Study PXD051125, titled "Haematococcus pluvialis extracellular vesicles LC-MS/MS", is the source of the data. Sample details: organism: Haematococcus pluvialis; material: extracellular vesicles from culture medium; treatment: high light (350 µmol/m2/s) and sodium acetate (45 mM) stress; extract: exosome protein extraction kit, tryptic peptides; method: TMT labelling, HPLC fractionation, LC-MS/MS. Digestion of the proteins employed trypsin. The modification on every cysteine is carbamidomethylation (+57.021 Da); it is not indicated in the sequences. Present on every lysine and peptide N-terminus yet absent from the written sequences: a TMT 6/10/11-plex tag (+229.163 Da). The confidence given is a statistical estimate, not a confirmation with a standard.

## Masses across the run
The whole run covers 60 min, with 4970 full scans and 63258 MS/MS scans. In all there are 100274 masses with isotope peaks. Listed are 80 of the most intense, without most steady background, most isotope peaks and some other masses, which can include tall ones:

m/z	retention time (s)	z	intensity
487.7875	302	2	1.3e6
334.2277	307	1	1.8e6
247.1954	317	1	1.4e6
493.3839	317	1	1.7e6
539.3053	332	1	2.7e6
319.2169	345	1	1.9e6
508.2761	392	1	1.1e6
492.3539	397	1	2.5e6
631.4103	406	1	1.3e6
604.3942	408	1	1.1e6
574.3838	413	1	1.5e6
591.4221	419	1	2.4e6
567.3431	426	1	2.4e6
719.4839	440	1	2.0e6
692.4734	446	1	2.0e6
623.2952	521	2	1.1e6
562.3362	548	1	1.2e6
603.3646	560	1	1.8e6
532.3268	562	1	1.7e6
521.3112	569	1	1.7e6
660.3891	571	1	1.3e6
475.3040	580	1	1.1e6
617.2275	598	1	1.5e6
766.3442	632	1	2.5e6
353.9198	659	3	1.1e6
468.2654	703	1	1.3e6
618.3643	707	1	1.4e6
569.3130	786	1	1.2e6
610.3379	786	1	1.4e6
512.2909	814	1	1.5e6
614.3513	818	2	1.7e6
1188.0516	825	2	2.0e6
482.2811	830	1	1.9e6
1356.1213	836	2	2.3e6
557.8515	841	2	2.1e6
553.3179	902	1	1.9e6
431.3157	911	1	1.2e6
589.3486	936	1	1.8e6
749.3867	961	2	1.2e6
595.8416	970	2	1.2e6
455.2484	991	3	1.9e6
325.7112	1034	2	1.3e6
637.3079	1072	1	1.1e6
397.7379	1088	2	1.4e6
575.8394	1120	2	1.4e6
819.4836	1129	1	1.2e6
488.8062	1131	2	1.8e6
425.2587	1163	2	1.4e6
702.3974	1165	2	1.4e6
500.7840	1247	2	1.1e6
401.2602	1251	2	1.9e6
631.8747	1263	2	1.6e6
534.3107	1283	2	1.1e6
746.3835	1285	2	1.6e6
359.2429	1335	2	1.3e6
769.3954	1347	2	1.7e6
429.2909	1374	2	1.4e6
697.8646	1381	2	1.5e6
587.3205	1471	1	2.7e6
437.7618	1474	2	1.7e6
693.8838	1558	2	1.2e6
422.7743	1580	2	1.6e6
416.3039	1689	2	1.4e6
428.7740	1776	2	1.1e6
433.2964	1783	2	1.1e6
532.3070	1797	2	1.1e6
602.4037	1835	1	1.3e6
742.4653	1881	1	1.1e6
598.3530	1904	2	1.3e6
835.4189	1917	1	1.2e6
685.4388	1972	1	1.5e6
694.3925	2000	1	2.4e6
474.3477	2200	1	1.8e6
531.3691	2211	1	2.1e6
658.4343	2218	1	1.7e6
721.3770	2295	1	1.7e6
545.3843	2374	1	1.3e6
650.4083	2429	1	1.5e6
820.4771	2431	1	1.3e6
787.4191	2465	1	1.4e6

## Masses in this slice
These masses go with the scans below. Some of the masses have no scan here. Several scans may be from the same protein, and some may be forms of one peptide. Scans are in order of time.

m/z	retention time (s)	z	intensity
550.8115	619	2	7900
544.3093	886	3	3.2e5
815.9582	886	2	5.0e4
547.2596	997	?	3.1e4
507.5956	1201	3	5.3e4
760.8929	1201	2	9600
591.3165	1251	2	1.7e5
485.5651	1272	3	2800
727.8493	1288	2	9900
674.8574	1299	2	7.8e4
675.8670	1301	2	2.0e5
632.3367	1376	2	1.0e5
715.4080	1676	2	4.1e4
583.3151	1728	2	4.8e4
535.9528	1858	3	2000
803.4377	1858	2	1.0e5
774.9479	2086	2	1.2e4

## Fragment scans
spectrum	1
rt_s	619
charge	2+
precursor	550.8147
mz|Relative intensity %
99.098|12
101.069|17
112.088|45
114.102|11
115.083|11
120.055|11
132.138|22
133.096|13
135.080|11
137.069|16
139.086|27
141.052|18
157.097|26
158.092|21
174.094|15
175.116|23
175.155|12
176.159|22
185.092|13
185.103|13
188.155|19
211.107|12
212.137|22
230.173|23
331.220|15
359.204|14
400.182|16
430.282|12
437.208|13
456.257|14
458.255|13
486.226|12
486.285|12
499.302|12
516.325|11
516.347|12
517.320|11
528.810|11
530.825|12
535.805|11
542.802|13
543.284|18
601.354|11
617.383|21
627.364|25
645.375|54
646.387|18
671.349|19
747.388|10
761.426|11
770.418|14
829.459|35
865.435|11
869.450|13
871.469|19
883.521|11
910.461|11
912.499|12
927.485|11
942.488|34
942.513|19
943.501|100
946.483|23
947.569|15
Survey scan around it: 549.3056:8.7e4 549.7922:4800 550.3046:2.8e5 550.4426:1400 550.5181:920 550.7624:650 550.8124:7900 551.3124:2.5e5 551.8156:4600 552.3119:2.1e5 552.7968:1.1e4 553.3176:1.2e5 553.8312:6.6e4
Annotation: {"175.116": "y1", "359.204": "y3", "456.257": "y4", "671.349": "y6", "770.418": "y7", "331.220": "b1", "430.282": "b2", "517.320": "b3", "645.375": "b4", "829.459": "b6", "158.092": "y1-NH3", "499.302": "b3-H2O", "627.364": "b4-H2O", "617.383": "a4", "400.182": "SQPS internal", "112.088": "imm. R-NH3"}
Likeliest peptide: TVSQPSPR (0.85); alternatively another sequence or form (0.15)

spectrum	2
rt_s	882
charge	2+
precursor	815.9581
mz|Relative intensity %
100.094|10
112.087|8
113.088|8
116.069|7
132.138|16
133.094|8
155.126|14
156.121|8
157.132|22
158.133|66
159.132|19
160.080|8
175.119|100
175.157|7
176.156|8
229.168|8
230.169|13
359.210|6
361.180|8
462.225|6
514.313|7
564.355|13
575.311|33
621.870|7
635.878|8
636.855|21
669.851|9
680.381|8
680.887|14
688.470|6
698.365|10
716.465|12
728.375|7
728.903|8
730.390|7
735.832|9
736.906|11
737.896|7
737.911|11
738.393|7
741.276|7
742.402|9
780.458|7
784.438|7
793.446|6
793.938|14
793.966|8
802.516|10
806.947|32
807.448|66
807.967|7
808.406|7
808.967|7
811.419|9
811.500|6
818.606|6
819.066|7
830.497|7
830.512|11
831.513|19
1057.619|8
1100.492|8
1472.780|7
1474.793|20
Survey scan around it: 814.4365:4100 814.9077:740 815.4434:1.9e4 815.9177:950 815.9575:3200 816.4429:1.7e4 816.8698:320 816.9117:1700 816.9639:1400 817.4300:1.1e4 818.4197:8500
Annotation: {"175.119": "y1", "361.180": "y3", "462.225": "y4", "575.311": "y5", "636.855": "y9++", "359.210": "b1", "716.465": "b2", "830.512": "b3", "635.878": "b7++", "728.903": "b9++", "688.470": "a2", "802.516": "a3", "806.947": "precursor-H2O++", "807.448": "precursor-NH3++", "112.087": "imm. R-NH3", "230.169": "tag ion"}
Likeliest peptide: EKNPELTGER (0.99)

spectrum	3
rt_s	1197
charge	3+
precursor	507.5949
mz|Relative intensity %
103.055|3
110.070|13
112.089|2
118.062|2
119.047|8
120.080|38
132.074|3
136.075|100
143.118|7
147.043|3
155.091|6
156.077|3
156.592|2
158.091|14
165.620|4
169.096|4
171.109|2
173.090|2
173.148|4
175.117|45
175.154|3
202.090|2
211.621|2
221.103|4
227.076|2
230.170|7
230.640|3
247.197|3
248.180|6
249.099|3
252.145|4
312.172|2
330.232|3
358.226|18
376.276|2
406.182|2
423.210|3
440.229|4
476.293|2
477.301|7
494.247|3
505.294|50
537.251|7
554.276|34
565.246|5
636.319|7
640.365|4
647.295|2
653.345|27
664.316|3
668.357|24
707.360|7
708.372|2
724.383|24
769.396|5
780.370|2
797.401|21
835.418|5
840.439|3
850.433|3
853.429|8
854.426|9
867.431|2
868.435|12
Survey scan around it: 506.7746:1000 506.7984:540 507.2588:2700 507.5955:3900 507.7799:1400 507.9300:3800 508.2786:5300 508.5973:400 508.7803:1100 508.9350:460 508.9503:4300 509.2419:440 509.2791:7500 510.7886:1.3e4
Annotation: {"175.117": "y1", "312.172": "y2", "156.592": "y2++", "440.229": "y3", "554.276": "y4", "653.345": "y5", "724.383": "y6", "853.429": "y7", "358.226": "b1", "505.294": "b2", "668.357": "b3", "797.401": "b4", "868.435": "b5", "158.091": "y1-NH3", "423.210": "y3-NH3", "537.251": "y4-NH3", "636.319": "y5-NH3", "707.360": "y6-NH3", "835.418": "y7-H2O", "780.370": "b4-NH3", "850.433": "b5-H2O", "330.232": "a1", "477.301": "a2", "640.365": "a3", "840.439": "a5", "110.070": "imm. H", "120.080": "imm. F", "136.075": "imm. Y", "230.170": "tag ion", "854.426": "y7 iso1"}
Likeliest peptide: QFYEAVNQHR (0.99)

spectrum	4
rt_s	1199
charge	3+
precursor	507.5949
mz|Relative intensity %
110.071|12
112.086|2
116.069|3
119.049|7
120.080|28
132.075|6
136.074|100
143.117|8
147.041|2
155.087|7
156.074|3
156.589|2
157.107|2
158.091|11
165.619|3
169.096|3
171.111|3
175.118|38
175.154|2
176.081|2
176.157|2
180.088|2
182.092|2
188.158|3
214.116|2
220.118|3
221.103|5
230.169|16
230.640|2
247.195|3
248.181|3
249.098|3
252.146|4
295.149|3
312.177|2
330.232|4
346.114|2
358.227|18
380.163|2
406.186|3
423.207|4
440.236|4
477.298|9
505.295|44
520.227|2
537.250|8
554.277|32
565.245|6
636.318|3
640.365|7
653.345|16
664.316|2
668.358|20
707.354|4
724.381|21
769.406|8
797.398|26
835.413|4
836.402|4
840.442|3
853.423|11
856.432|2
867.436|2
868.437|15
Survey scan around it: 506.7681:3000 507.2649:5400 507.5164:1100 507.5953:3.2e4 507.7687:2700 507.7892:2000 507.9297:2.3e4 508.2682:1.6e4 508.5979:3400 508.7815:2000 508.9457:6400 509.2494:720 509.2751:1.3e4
Same precursor as scan 3 and at about the same time. The peaks in common include that scan's b5, y1, y2, y3, y4, y5, y6 and y7.
Annotation: {"175.118": "y1", "312.177": "y2", "440.236": "y3", "554.277": "y4", "653.345": "y5", "724.381": "y6", "853.423": "y7", "358.227": "b1", "505.295": "b2", "668.358": "b3", "797.398": "b4", "868.437": "b5", "157.107": "y1-H2O", "158.091": "y1-NH3", "295.149": "y2-NH3", "423.207": "y3-NH3", "537.250": "y4-NH3", "636.318": "y5-NH3", "707.354": "y6-NH3", "835.413": "y7-H2O", "836.402": "y7-NH3", "330.232": "a1", "477.298": "a2", "640.365": "a3", "769.406": "a4", "840.442": "a5", "143.117": "AV-CO internal", "171.111": "AV internal", "214.116": "VN internal", "380.163": "NQH internal", "110.071": "imm. H", "112.086": "imm. R-NH3", "120.080": "imm. F", "136.074": "imm. Y", "230.169": "tag ion"}
Likeliest peptide: QFYEAVNQHR (0.99)

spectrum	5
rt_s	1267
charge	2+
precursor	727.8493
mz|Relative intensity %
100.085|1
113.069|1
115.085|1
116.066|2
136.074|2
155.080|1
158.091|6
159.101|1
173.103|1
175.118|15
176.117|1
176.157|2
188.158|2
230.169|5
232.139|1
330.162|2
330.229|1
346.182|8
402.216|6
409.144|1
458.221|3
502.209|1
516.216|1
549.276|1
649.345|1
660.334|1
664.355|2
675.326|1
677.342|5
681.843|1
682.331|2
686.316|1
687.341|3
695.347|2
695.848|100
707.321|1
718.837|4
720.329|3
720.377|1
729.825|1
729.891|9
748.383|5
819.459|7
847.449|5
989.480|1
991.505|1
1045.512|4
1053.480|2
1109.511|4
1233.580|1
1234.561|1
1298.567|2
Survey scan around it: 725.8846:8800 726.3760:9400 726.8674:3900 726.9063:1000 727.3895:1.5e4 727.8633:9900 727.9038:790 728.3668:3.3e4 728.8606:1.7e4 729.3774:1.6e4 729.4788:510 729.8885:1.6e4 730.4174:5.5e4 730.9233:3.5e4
Annotation: {"175.118": "y1", "346.182": "y3", "707.321": "y6", "1053.480": "y10", "402.216": "b2", "549.276": "b3", "677.342": "b5", "748.383": "b6", "847.449": "b7", "1109.511": "b9", "158.091": "y1-NH3", "989.480": "y10-CH4SO", "1045.512": "b9-CH4SO", "649.345": "a5", "819.459": "a7", "695.848": "precursor-CH4SO++", "718.837": "precursor-H2O++", "230.169": "tag ion"}
Likeliest peptide: GDFGAAVM[Oxidation]DGNR (0.99)

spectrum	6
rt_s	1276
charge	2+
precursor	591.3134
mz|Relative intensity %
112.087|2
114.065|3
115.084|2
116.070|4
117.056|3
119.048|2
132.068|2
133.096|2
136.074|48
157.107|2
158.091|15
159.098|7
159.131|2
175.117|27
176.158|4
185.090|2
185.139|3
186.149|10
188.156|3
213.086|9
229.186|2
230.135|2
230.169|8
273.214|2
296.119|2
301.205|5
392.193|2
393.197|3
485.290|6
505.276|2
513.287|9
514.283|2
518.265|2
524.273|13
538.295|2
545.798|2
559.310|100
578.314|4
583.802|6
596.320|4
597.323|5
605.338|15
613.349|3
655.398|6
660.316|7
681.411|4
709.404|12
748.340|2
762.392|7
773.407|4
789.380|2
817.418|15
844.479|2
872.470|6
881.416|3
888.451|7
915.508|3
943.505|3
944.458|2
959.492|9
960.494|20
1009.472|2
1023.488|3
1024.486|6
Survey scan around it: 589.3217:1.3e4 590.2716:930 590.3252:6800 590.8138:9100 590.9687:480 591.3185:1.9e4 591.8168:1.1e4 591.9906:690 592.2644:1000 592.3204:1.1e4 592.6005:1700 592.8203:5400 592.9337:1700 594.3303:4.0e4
Annotation: {"175.117": "y1", "881.416": "y7", "301.205": "b1", "513.287": "b3", "660.316": "b4", "773.407": "b5", "157.107": "y1-H2O", "158.091": "y1-NH3", "392.193": "y3-NH3", "505.276": "y4-NH3", "605.338": "y5-CH4SO", "817.418": "y7-CH4SO", "596.320": "b4-CH4SO", "709.404": "b5-CH4SO", "872.470": "b6-CH4SO", "943.505": "b7-CH4SO", "273.214": "a1", "485.290": "a3", "559.310": "precursor-CH4SO++", "112.087": "imm. R-NH3", "136.074": "imm. Y", "230.169": "tag ion"}
Likeliest peptide: APDM[Oxidation]LYAR (0.65); alternatively another sequence or form (0.35)

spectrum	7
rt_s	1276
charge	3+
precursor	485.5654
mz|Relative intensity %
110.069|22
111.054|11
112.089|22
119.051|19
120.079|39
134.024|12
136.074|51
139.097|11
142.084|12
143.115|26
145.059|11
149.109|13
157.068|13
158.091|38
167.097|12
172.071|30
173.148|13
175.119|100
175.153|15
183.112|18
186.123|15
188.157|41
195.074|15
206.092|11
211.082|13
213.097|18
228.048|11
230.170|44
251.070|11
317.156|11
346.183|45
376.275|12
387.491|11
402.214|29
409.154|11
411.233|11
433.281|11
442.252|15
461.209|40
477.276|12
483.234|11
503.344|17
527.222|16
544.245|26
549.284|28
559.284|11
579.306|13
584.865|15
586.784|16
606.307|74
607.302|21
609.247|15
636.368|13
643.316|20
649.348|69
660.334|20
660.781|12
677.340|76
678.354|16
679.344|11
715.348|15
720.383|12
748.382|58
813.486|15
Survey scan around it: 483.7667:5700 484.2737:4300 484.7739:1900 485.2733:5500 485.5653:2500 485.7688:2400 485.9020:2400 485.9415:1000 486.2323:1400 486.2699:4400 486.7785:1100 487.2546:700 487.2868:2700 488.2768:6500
The same neutral mass as scan 5, at another charge and at about the same time. The peaks in common include that scan's b2, b3, b5, b6, y1 and y3.
Annotation: {"175.119": "y1", "346.183": "y3", "461.209": "y4", "402.214": "b2", "549.284": "b3", "606.307": "b4", "677.340": "b5", "748.382": "b6", "158.091": "y1-NH3", "544.245": "y5-CH4SO", "643.316": "y6-CH4SO", "649.348": "a5", "720.383": "a6", "120.079": "imm. F", "230.170": "tag ion"}
Likeliest peptide: GDFGAAVM[Oxidation]DGNR (0.99)

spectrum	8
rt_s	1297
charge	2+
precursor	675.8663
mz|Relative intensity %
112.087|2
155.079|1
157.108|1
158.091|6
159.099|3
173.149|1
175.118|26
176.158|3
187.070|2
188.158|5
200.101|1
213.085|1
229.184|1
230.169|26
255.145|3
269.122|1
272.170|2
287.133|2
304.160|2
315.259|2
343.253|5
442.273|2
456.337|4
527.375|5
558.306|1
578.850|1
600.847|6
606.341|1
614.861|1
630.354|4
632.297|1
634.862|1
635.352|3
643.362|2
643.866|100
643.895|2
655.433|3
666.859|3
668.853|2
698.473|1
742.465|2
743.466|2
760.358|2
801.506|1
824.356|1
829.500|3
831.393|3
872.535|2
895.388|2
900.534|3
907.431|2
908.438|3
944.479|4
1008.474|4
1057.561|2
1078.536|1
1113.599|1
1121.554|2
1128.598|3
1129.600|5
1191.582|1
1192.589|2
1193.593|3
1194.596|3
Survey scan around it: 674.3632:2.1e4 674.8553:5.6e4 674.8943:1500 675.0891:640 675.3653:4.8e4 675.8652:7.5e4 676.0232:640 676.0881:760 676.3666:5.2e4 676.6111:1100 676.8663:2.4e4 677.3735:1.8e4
Annotation: {"175.118": "y1", "272.170": "y2", "442.273": "y4", "606.341": "b4", "907.431": "b7", "157.108": "y1-H2O", "158.091": "y1-NH3", "255.145": "y2-NH3", "112.087": "imm. R-NH3", "230.169": "tag ion", "908.438": "b7 iso1"}
Likeliest peptide: GGYVGEDAVPR isolated at M+2 (0.40); alternatively another sequence or form (0.60)

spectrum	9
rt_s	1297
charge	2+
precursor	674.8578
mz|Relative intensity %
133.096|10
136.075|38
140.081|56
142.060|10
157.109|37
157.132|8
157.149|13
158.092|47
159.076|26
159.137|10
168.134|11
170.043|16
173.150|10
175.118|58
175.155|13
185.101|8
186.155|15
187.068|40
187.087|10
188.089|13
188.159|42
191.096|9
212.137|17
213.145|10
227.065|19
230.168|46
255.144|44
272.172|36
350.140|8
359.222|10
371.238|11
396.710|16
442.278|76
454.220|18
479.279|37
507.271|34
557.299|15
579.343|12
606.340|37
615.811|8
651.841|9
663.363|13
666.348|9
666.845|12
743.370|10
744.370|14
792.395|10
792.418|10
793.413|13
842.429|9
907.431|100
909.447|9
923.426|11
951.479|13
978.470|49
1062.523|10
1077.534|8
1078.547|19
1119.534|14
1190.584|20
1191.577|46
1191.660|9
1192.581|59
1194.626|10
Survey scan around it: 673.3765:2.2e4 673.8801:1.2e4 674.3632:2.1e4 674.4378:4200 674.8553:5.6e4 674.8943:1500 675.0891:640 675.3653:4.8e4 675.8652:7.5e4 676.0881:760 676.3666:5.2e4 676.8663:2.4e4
Annotation: {"175.118": "y1", "272.172": "y2", "371.238": "y3", "442.278": "y4", "557.299": "y5", "743.370": "y7", "842.429": "y8", "1062.523": "y10", "507.271": "b3", "606.340": "b4", "663.363": "b5", "792.418": "b6", "907.431": "b7", "978.470": "b8", "1077.534": "b9", "157.109": "y1-H2O", "158.092": "y1-NH3", "255.144": "y2-NH3", "479.279": "a3", "666.348": "precursor-NH3++", "136.075": "imm. Y", "230.168": "tag ion", "666.845": "precursor-NH3++ iso1"}
Likeliest peptide: GGYVGEDAVPR (0.99)

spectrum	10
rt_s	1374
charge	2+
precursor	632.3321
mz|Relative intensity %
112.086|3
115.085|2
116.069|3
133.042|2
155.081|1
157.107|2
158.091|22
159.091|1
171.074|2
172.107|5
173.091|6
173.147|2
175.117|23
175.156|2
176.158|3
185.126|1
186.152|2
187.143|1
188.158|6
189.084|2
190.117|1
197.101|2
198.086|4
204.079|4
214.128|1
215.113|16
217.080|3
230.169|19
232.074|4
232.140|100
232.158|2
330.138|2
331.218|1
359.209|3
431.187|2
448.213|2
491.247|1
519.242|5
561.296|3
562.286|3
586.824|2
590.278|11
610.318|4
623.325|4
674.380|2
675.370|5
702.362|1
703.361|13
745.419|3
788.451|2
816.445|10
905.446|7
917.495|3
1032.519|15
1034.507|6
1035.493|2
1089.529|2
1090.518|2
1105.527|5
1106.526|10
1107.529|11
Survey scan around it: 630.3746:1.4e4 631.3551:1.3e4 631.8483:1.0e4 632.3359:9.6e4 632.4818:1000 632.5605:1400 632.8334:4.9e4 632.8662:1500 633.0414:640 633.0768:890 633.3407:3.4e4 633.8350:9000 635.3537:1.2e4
Annotation: {"175.117": "y1", "232.140": "y2", "448.213": "y4", "561.296": "y5", "674.380": "y6", "745.419": "y7", "905.446": "y8", "359.209": "b1", "519.242": "b2", "590.278": "b3", "703.361": "b4", "816.445": "b5", "917.495": "b6", "1032.519": "b7", "157.107": "y1-H2O", "158.091": "y1-NH3", "214.128": "y2-H2O", "215.113": "y2-NH3", "330.138": "y3-NH3", "431.187": "y4-NH3", "331.218": "a1", "491.247": "a2", "562.286": "a3", "675.370": "a4", "788.451": "a5", "623.325": "precursor-H2O++", "185.126": "AL internal", "189.084": "TD-CO internal", "204.079": "CA-CO internal", "217.080": "TD internal", "232.074": "CA internal", "112.086": "imm. R-NH3", "133.042": "imm. C(cam)", "230.169": "tag ion"}
Likeliest peptide: ECALITDGR (0.99)

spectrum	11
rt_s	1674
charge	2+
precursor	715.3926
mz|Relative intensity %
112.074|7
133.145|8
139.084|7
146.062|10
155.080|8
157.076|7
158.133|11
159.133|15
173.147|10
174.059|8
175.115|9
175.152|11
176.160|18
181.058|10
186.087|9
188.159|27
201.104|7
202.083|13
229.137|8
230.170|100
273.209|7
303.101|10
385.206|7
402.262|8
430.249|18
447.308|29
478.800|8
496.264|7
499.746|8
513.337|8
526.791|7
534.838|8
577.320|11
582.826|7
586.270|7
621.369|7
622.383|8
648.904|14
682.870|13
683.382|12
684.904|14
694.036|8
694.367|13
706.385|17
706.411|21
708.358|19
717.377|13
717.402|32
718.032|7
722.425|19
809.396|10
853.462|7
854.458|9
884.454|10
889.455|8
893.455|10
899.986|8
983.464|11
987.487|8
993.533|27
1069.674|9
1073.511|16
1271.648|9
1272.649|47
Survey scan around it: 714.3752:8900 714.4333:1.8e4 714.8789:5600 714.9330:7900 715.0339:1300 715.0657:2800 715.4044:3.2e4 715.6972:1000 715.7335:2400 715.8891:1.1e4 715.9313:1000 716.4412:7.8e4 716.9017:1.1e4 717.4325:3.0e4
Annotation: {"447.308": "y2", "621.369": "y4", "722.425": "y5", "853.462": "y6", "430.249": "b2", "577.320": "b3", "708.358": "b4", "809.396": "b5", "983.464": "b7", "273.209": "a1", "402.262": "a2", "706.385": "precursor-H2O++", "230.170": "tag ion"}
Likeliest peptide: AEFMTSSAK (0.99)

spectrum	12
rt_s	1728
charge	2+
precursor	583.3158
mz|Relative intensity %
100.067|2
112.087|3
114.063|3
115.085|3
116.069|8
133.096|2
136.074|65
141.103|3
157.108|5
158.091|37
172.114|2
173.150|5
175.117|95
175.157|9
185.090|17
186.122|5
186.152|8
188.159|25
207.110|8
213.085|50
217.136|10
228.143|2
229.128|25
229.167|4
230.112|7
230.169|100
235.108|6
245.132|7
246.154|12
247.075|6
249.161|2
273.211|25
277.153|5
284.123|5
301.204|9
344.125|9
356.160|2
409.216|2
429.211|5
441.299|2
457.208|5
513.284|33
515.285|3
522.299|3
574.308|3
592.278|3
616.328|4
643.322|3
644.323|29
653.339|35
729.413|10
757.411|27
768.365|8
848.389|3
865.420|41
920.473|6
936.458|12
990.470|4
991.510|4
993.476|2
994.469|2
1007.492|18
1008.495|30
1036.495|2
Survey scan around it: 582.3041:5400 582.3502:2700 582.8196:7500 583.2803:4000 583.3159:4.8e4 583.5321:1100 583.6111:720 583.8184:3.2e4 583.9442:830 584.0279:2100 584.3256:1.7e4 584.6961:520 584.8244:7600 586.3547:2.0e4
Annotation: {"175.117": "y1", "246.154": "y2", "409.216": "y3", "522.299": "y4", "653.339": "y5", "768.365": "y6", "865.420": "y7", "301.204": "b1", "513.284": "b3", "644.323": "b4", "757.411": "b5", "920.473": "b6", "991.510": "b7", "157.108": "y1-H2O", "158.091": "y1-NH3", "228.143": "y2-H2O", "229.128": "y2-NH3", "848.389": "y7-NH3", "273.211": "a1", "616.328": "a4", "729.413": "a5", "574.308": "precursor-H2O++", "185.090": "PD-CO internal", "207.110": "YA-CO internal", "213.085": "PD internal", "217.136": "ML-CO internal", "235.108": "YA internal", "245.132": "ML internal", "247.075": "DM internal", "277.153": "LY internal", "344.125": "PDM internal", "457.208": "PDML internal", "112.087": "imm. R-NH3", "136.074": "imm. Y", "230.169": "tag ion"}
Likeliest peptide: APDMLYAR (0.98)

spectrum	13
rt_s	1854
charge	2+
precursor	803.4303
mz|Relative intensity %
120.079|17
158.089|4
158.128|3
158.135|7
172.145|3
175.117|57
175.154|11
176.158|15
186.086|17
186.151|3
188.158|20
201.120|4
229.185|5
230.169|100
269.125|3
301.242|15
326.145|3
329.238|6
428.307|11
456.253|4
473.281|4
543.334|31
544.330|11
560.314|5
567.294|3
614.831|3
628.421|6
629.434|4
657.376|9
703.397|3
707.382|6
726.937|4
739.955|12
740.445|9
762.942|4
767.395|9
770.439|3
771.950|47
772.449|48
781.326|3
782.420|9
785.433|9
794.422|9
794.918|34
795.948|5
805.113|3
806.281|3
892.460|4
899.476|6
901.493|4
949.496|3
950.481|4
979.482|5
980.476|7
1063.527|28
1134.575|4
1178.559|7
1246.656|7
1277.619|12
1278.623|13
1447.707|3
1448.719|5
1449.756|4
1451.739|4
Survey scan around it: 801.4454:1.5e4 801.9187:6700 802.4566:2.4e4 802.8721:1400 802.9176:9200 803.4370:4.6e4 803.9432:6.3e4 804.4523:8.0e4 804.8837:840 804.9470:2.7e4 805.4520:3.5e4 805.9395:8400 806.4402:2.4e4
Annotation: {"175.117": "y1", "473.281": "y4", "560.314": "y5", "707.382": "y6", "892.460": "y8", "1063.527": "y10", "1178.559": "y11", "1277.619": "y12", "329.238": "b1", "428.307": "b2", "543.334": "b3", "657.376": "b4", "785.433": "b6", "899.476": "b7", "1246.656": "b10", "158.089": "y1-NH3", "456.253": "y4-NH3", "301.242": "a1", "794.422": "precursor-H2O++", "794.918": "precursor-NH3++", "120.079": "imm. F", "230.169": "tag ion", "1278.623": "y12 iso1"}
Likeliest peptide: VVDNGANFSLGQR (0.99)
Looks chimeric with: LIATPDM[Oxidation]M[Oxidation]PK (2+), giving b4 628.421, y4 767.395, y6 979.482, b8 1134.575

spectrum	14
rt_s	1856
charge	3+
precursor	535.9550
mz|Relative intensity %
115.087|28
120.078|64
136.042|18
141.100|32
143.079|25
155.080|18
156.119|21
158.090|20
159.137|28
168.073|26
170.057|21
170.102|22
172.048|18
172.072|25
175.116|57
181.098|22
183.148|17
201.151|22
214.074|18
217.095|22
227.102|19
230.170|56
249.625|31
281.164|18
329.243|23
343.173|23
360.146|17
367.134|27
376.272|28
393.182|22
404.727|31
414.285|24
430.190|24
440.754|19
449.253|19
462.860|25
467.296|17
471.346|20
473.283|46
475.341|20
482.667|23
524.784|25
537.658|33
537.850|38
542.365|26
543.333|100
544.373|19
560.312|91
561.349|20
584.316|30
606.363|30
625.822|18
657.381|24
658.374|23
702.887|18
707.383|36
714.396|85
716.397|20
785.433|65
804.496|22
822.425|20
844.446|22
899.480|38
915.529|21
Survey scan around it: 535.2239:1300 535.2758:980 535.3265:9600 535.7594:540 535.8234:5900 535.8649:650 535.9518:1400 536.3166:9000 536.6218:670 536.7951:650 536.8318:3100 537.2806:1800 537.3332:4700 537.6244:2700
Same neutral mass as scan 13, at another charge and at about the same time. The peaks in common include scan 13's b3, b4, b6, b7, y1, y4, y5 and y6.
Annotation: {"175.116": "y1", "473.283": "y4", "560.312": "y5", "707.383": "y6", "329.243": "b1", "543.333": "b3", "657.381": "b4", "714.396": "b5", "785.433": "b6", "899.480": "b7", "158.090": "y1-NH3", "343.173": "y3-NH3", "120.078": "imm. F", "230.170": "tag ion"}
Likeliest peptide: VVDNGANFSLGQR (0.99)

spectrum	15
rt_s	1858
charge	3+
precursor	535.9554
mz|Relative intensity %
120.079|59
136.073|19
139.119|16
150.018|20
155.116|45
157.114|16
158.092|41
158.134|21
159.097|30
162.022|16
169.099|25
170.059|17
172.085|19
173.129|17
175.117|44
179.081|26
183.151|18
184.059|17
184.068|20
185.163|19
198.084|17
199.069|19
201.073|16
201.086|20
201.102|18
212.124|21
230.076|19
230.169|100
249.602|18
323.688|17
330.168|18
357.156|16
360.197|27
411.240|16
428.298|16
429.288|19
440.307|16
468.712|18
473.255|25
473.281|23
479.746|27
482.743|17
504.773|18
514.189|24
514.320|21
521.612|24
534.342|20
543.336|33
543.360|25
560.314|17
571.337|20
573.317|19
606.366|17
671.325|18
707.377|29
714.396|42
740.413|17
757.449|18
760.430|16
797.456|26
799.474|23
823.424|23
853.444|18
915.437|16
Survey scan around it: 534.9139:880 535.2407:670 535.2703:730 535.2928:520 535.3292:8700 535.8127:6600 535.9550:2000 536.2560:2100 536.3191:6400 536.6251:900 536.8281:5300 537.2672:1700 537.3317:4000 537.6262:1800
Same precursor as scan 14 and at about the same time. The peaks in common include that scan's b3, b5, y1, y4, y5 and y6.
Annotation: {"175.117": "y1", "360.197": "y3", "473.281": "y4", "560.314": "y5", "707.377": "y6", "543.336": "b3", "714.396": "b5", "158.092": "y1-NH3", "120.079": "imm. F", "230.169": "tag ion"}
Likeliest peptide: VVDNGANFSLGQR (0.99)

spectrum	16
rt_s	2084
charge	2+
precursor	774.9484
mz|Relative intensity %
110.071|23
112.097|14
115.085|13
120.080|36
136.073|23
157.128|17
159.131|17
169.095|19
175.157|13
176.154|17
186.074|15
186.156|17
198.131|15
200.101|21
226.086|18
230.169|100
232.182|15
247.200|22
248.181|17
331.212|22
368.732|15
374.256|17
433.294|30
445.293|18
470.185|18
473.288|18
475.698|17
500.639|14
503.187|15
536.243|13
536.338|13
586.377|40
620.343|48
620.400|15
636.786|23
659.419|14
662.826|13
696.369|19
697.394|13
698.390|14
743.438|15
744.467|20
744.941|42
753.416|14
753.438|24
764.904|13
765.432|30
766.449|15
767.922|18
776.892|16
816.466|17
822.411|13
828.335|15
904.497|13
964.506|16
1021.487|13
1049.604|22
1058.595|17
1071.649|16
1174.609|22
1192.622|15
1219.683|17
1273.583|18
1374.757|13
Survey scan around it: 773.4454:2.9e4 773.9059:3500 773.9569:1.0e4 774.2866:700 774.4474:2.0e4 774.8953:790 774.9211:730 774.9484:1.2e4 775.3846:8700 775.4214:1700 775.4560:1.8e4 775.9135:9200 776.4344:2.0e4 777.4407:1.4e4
Annotation: {"620.343": "y3", "331.212": "b1", "473.288": "b3", "586.377": "b4", "816.466": "b6", "1058.595": "b8", "374.256": "a2", "445.293": "a3", "766.449": "precursor-NH3++", "230.169": "tag ion"}
Likeliest peptide: TAAITELEDK (0.98)

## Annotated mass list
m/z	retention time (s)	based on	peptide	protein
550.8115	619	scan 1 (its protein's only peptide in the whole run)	TVSQPSPR	GH10 domain-containing protein (A0A699YEZ6) (rests on one peptide)
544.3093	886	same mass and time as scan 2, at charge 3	EKNPELTGER	Eukaryotic translation initiation factor 2 subunit beta (A0A6A0ACU8)
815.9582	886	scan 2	EKNPELTGER	Eukaryotic translation initiation factor 2 subunit beta (A0A6A0ACU8)
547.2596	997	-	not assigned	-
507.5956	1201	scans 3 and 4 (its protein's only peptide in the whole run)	QFYEAVNQHR	CULLIN_2 domain-containing protein (A0A699ZBG6) (rests on one peptide)
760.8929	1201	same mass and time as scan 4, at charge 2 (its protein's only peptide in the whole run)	QFYEAVNQHR	CULLIN_2 domain-containing protein (A0A699ZBG6) (rests on one peptide)
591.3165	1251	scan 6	APDM[Oxidation]LYAR (uncertain)	Uncharacterized protein (A0A699ZSM4), if the peptide is right
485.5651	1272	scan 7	GDFGAAVM[Oxidation]DGNR	Uncharacterized protein (A0A699ZSM4)
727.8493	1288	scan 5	GDFGAAVM[Oxidation]DGNR	Uncharacterized protein (A0A699ZSM4)
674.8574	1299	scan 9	GGYVGEDAVPR	Naphthoate synthase (A0A699YLS9)
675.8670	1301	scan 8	GGYVGEDAVPR isolated at M+2 (only a guess)	Naphthoate synthase (A0A699YLS9), if the peptide is right
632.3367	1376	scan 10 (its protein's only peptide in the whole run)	ECALITDGR	dihydroxy-acid dehydratase (A0A699YWZ4) (rests on one peptide)
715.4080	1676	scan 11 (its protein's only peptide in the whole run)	AEFMTSSAK	ArsA/GET3 Anion-transporting ATPase-like domain-containing protein (A0A699Z934) (rests on one peptide)
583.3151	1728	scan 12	APDMLYAR	Uncharacterized protein (A0A699ZSM4)
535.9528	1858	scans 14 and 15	VVDNGANFSLGQR	ABC transporter, multidrug resistance associated protein (A0A699ZUG8)
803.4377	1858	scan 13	VVDNGANFSLGQR	ABC transporter, multidrug resistance associated protein (A0A699ZUG8)
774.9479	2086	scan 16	TAAITELEDK	ABC transporter, multidrug resistance associated protein (A0A699ZUG8)

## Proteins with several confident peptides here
- Scans 5, 7 and 12: 2 peptides of Uncharacterized protein (HaLaN_23662, A0A699ZSM4, Haematococcus lacustris). These scans cover residues 305-324 of its 427 residues. Scan 6 may belong here too.
- Scans 13, 14, 15 and 16: 2 peptides of ABC transporter, multidrug resistance associated protein (HaLaN_19807, A0A699ZUG8, Haematococcus lacustris). These scans cover residues 622-631 and 636-648 of its 797 residues.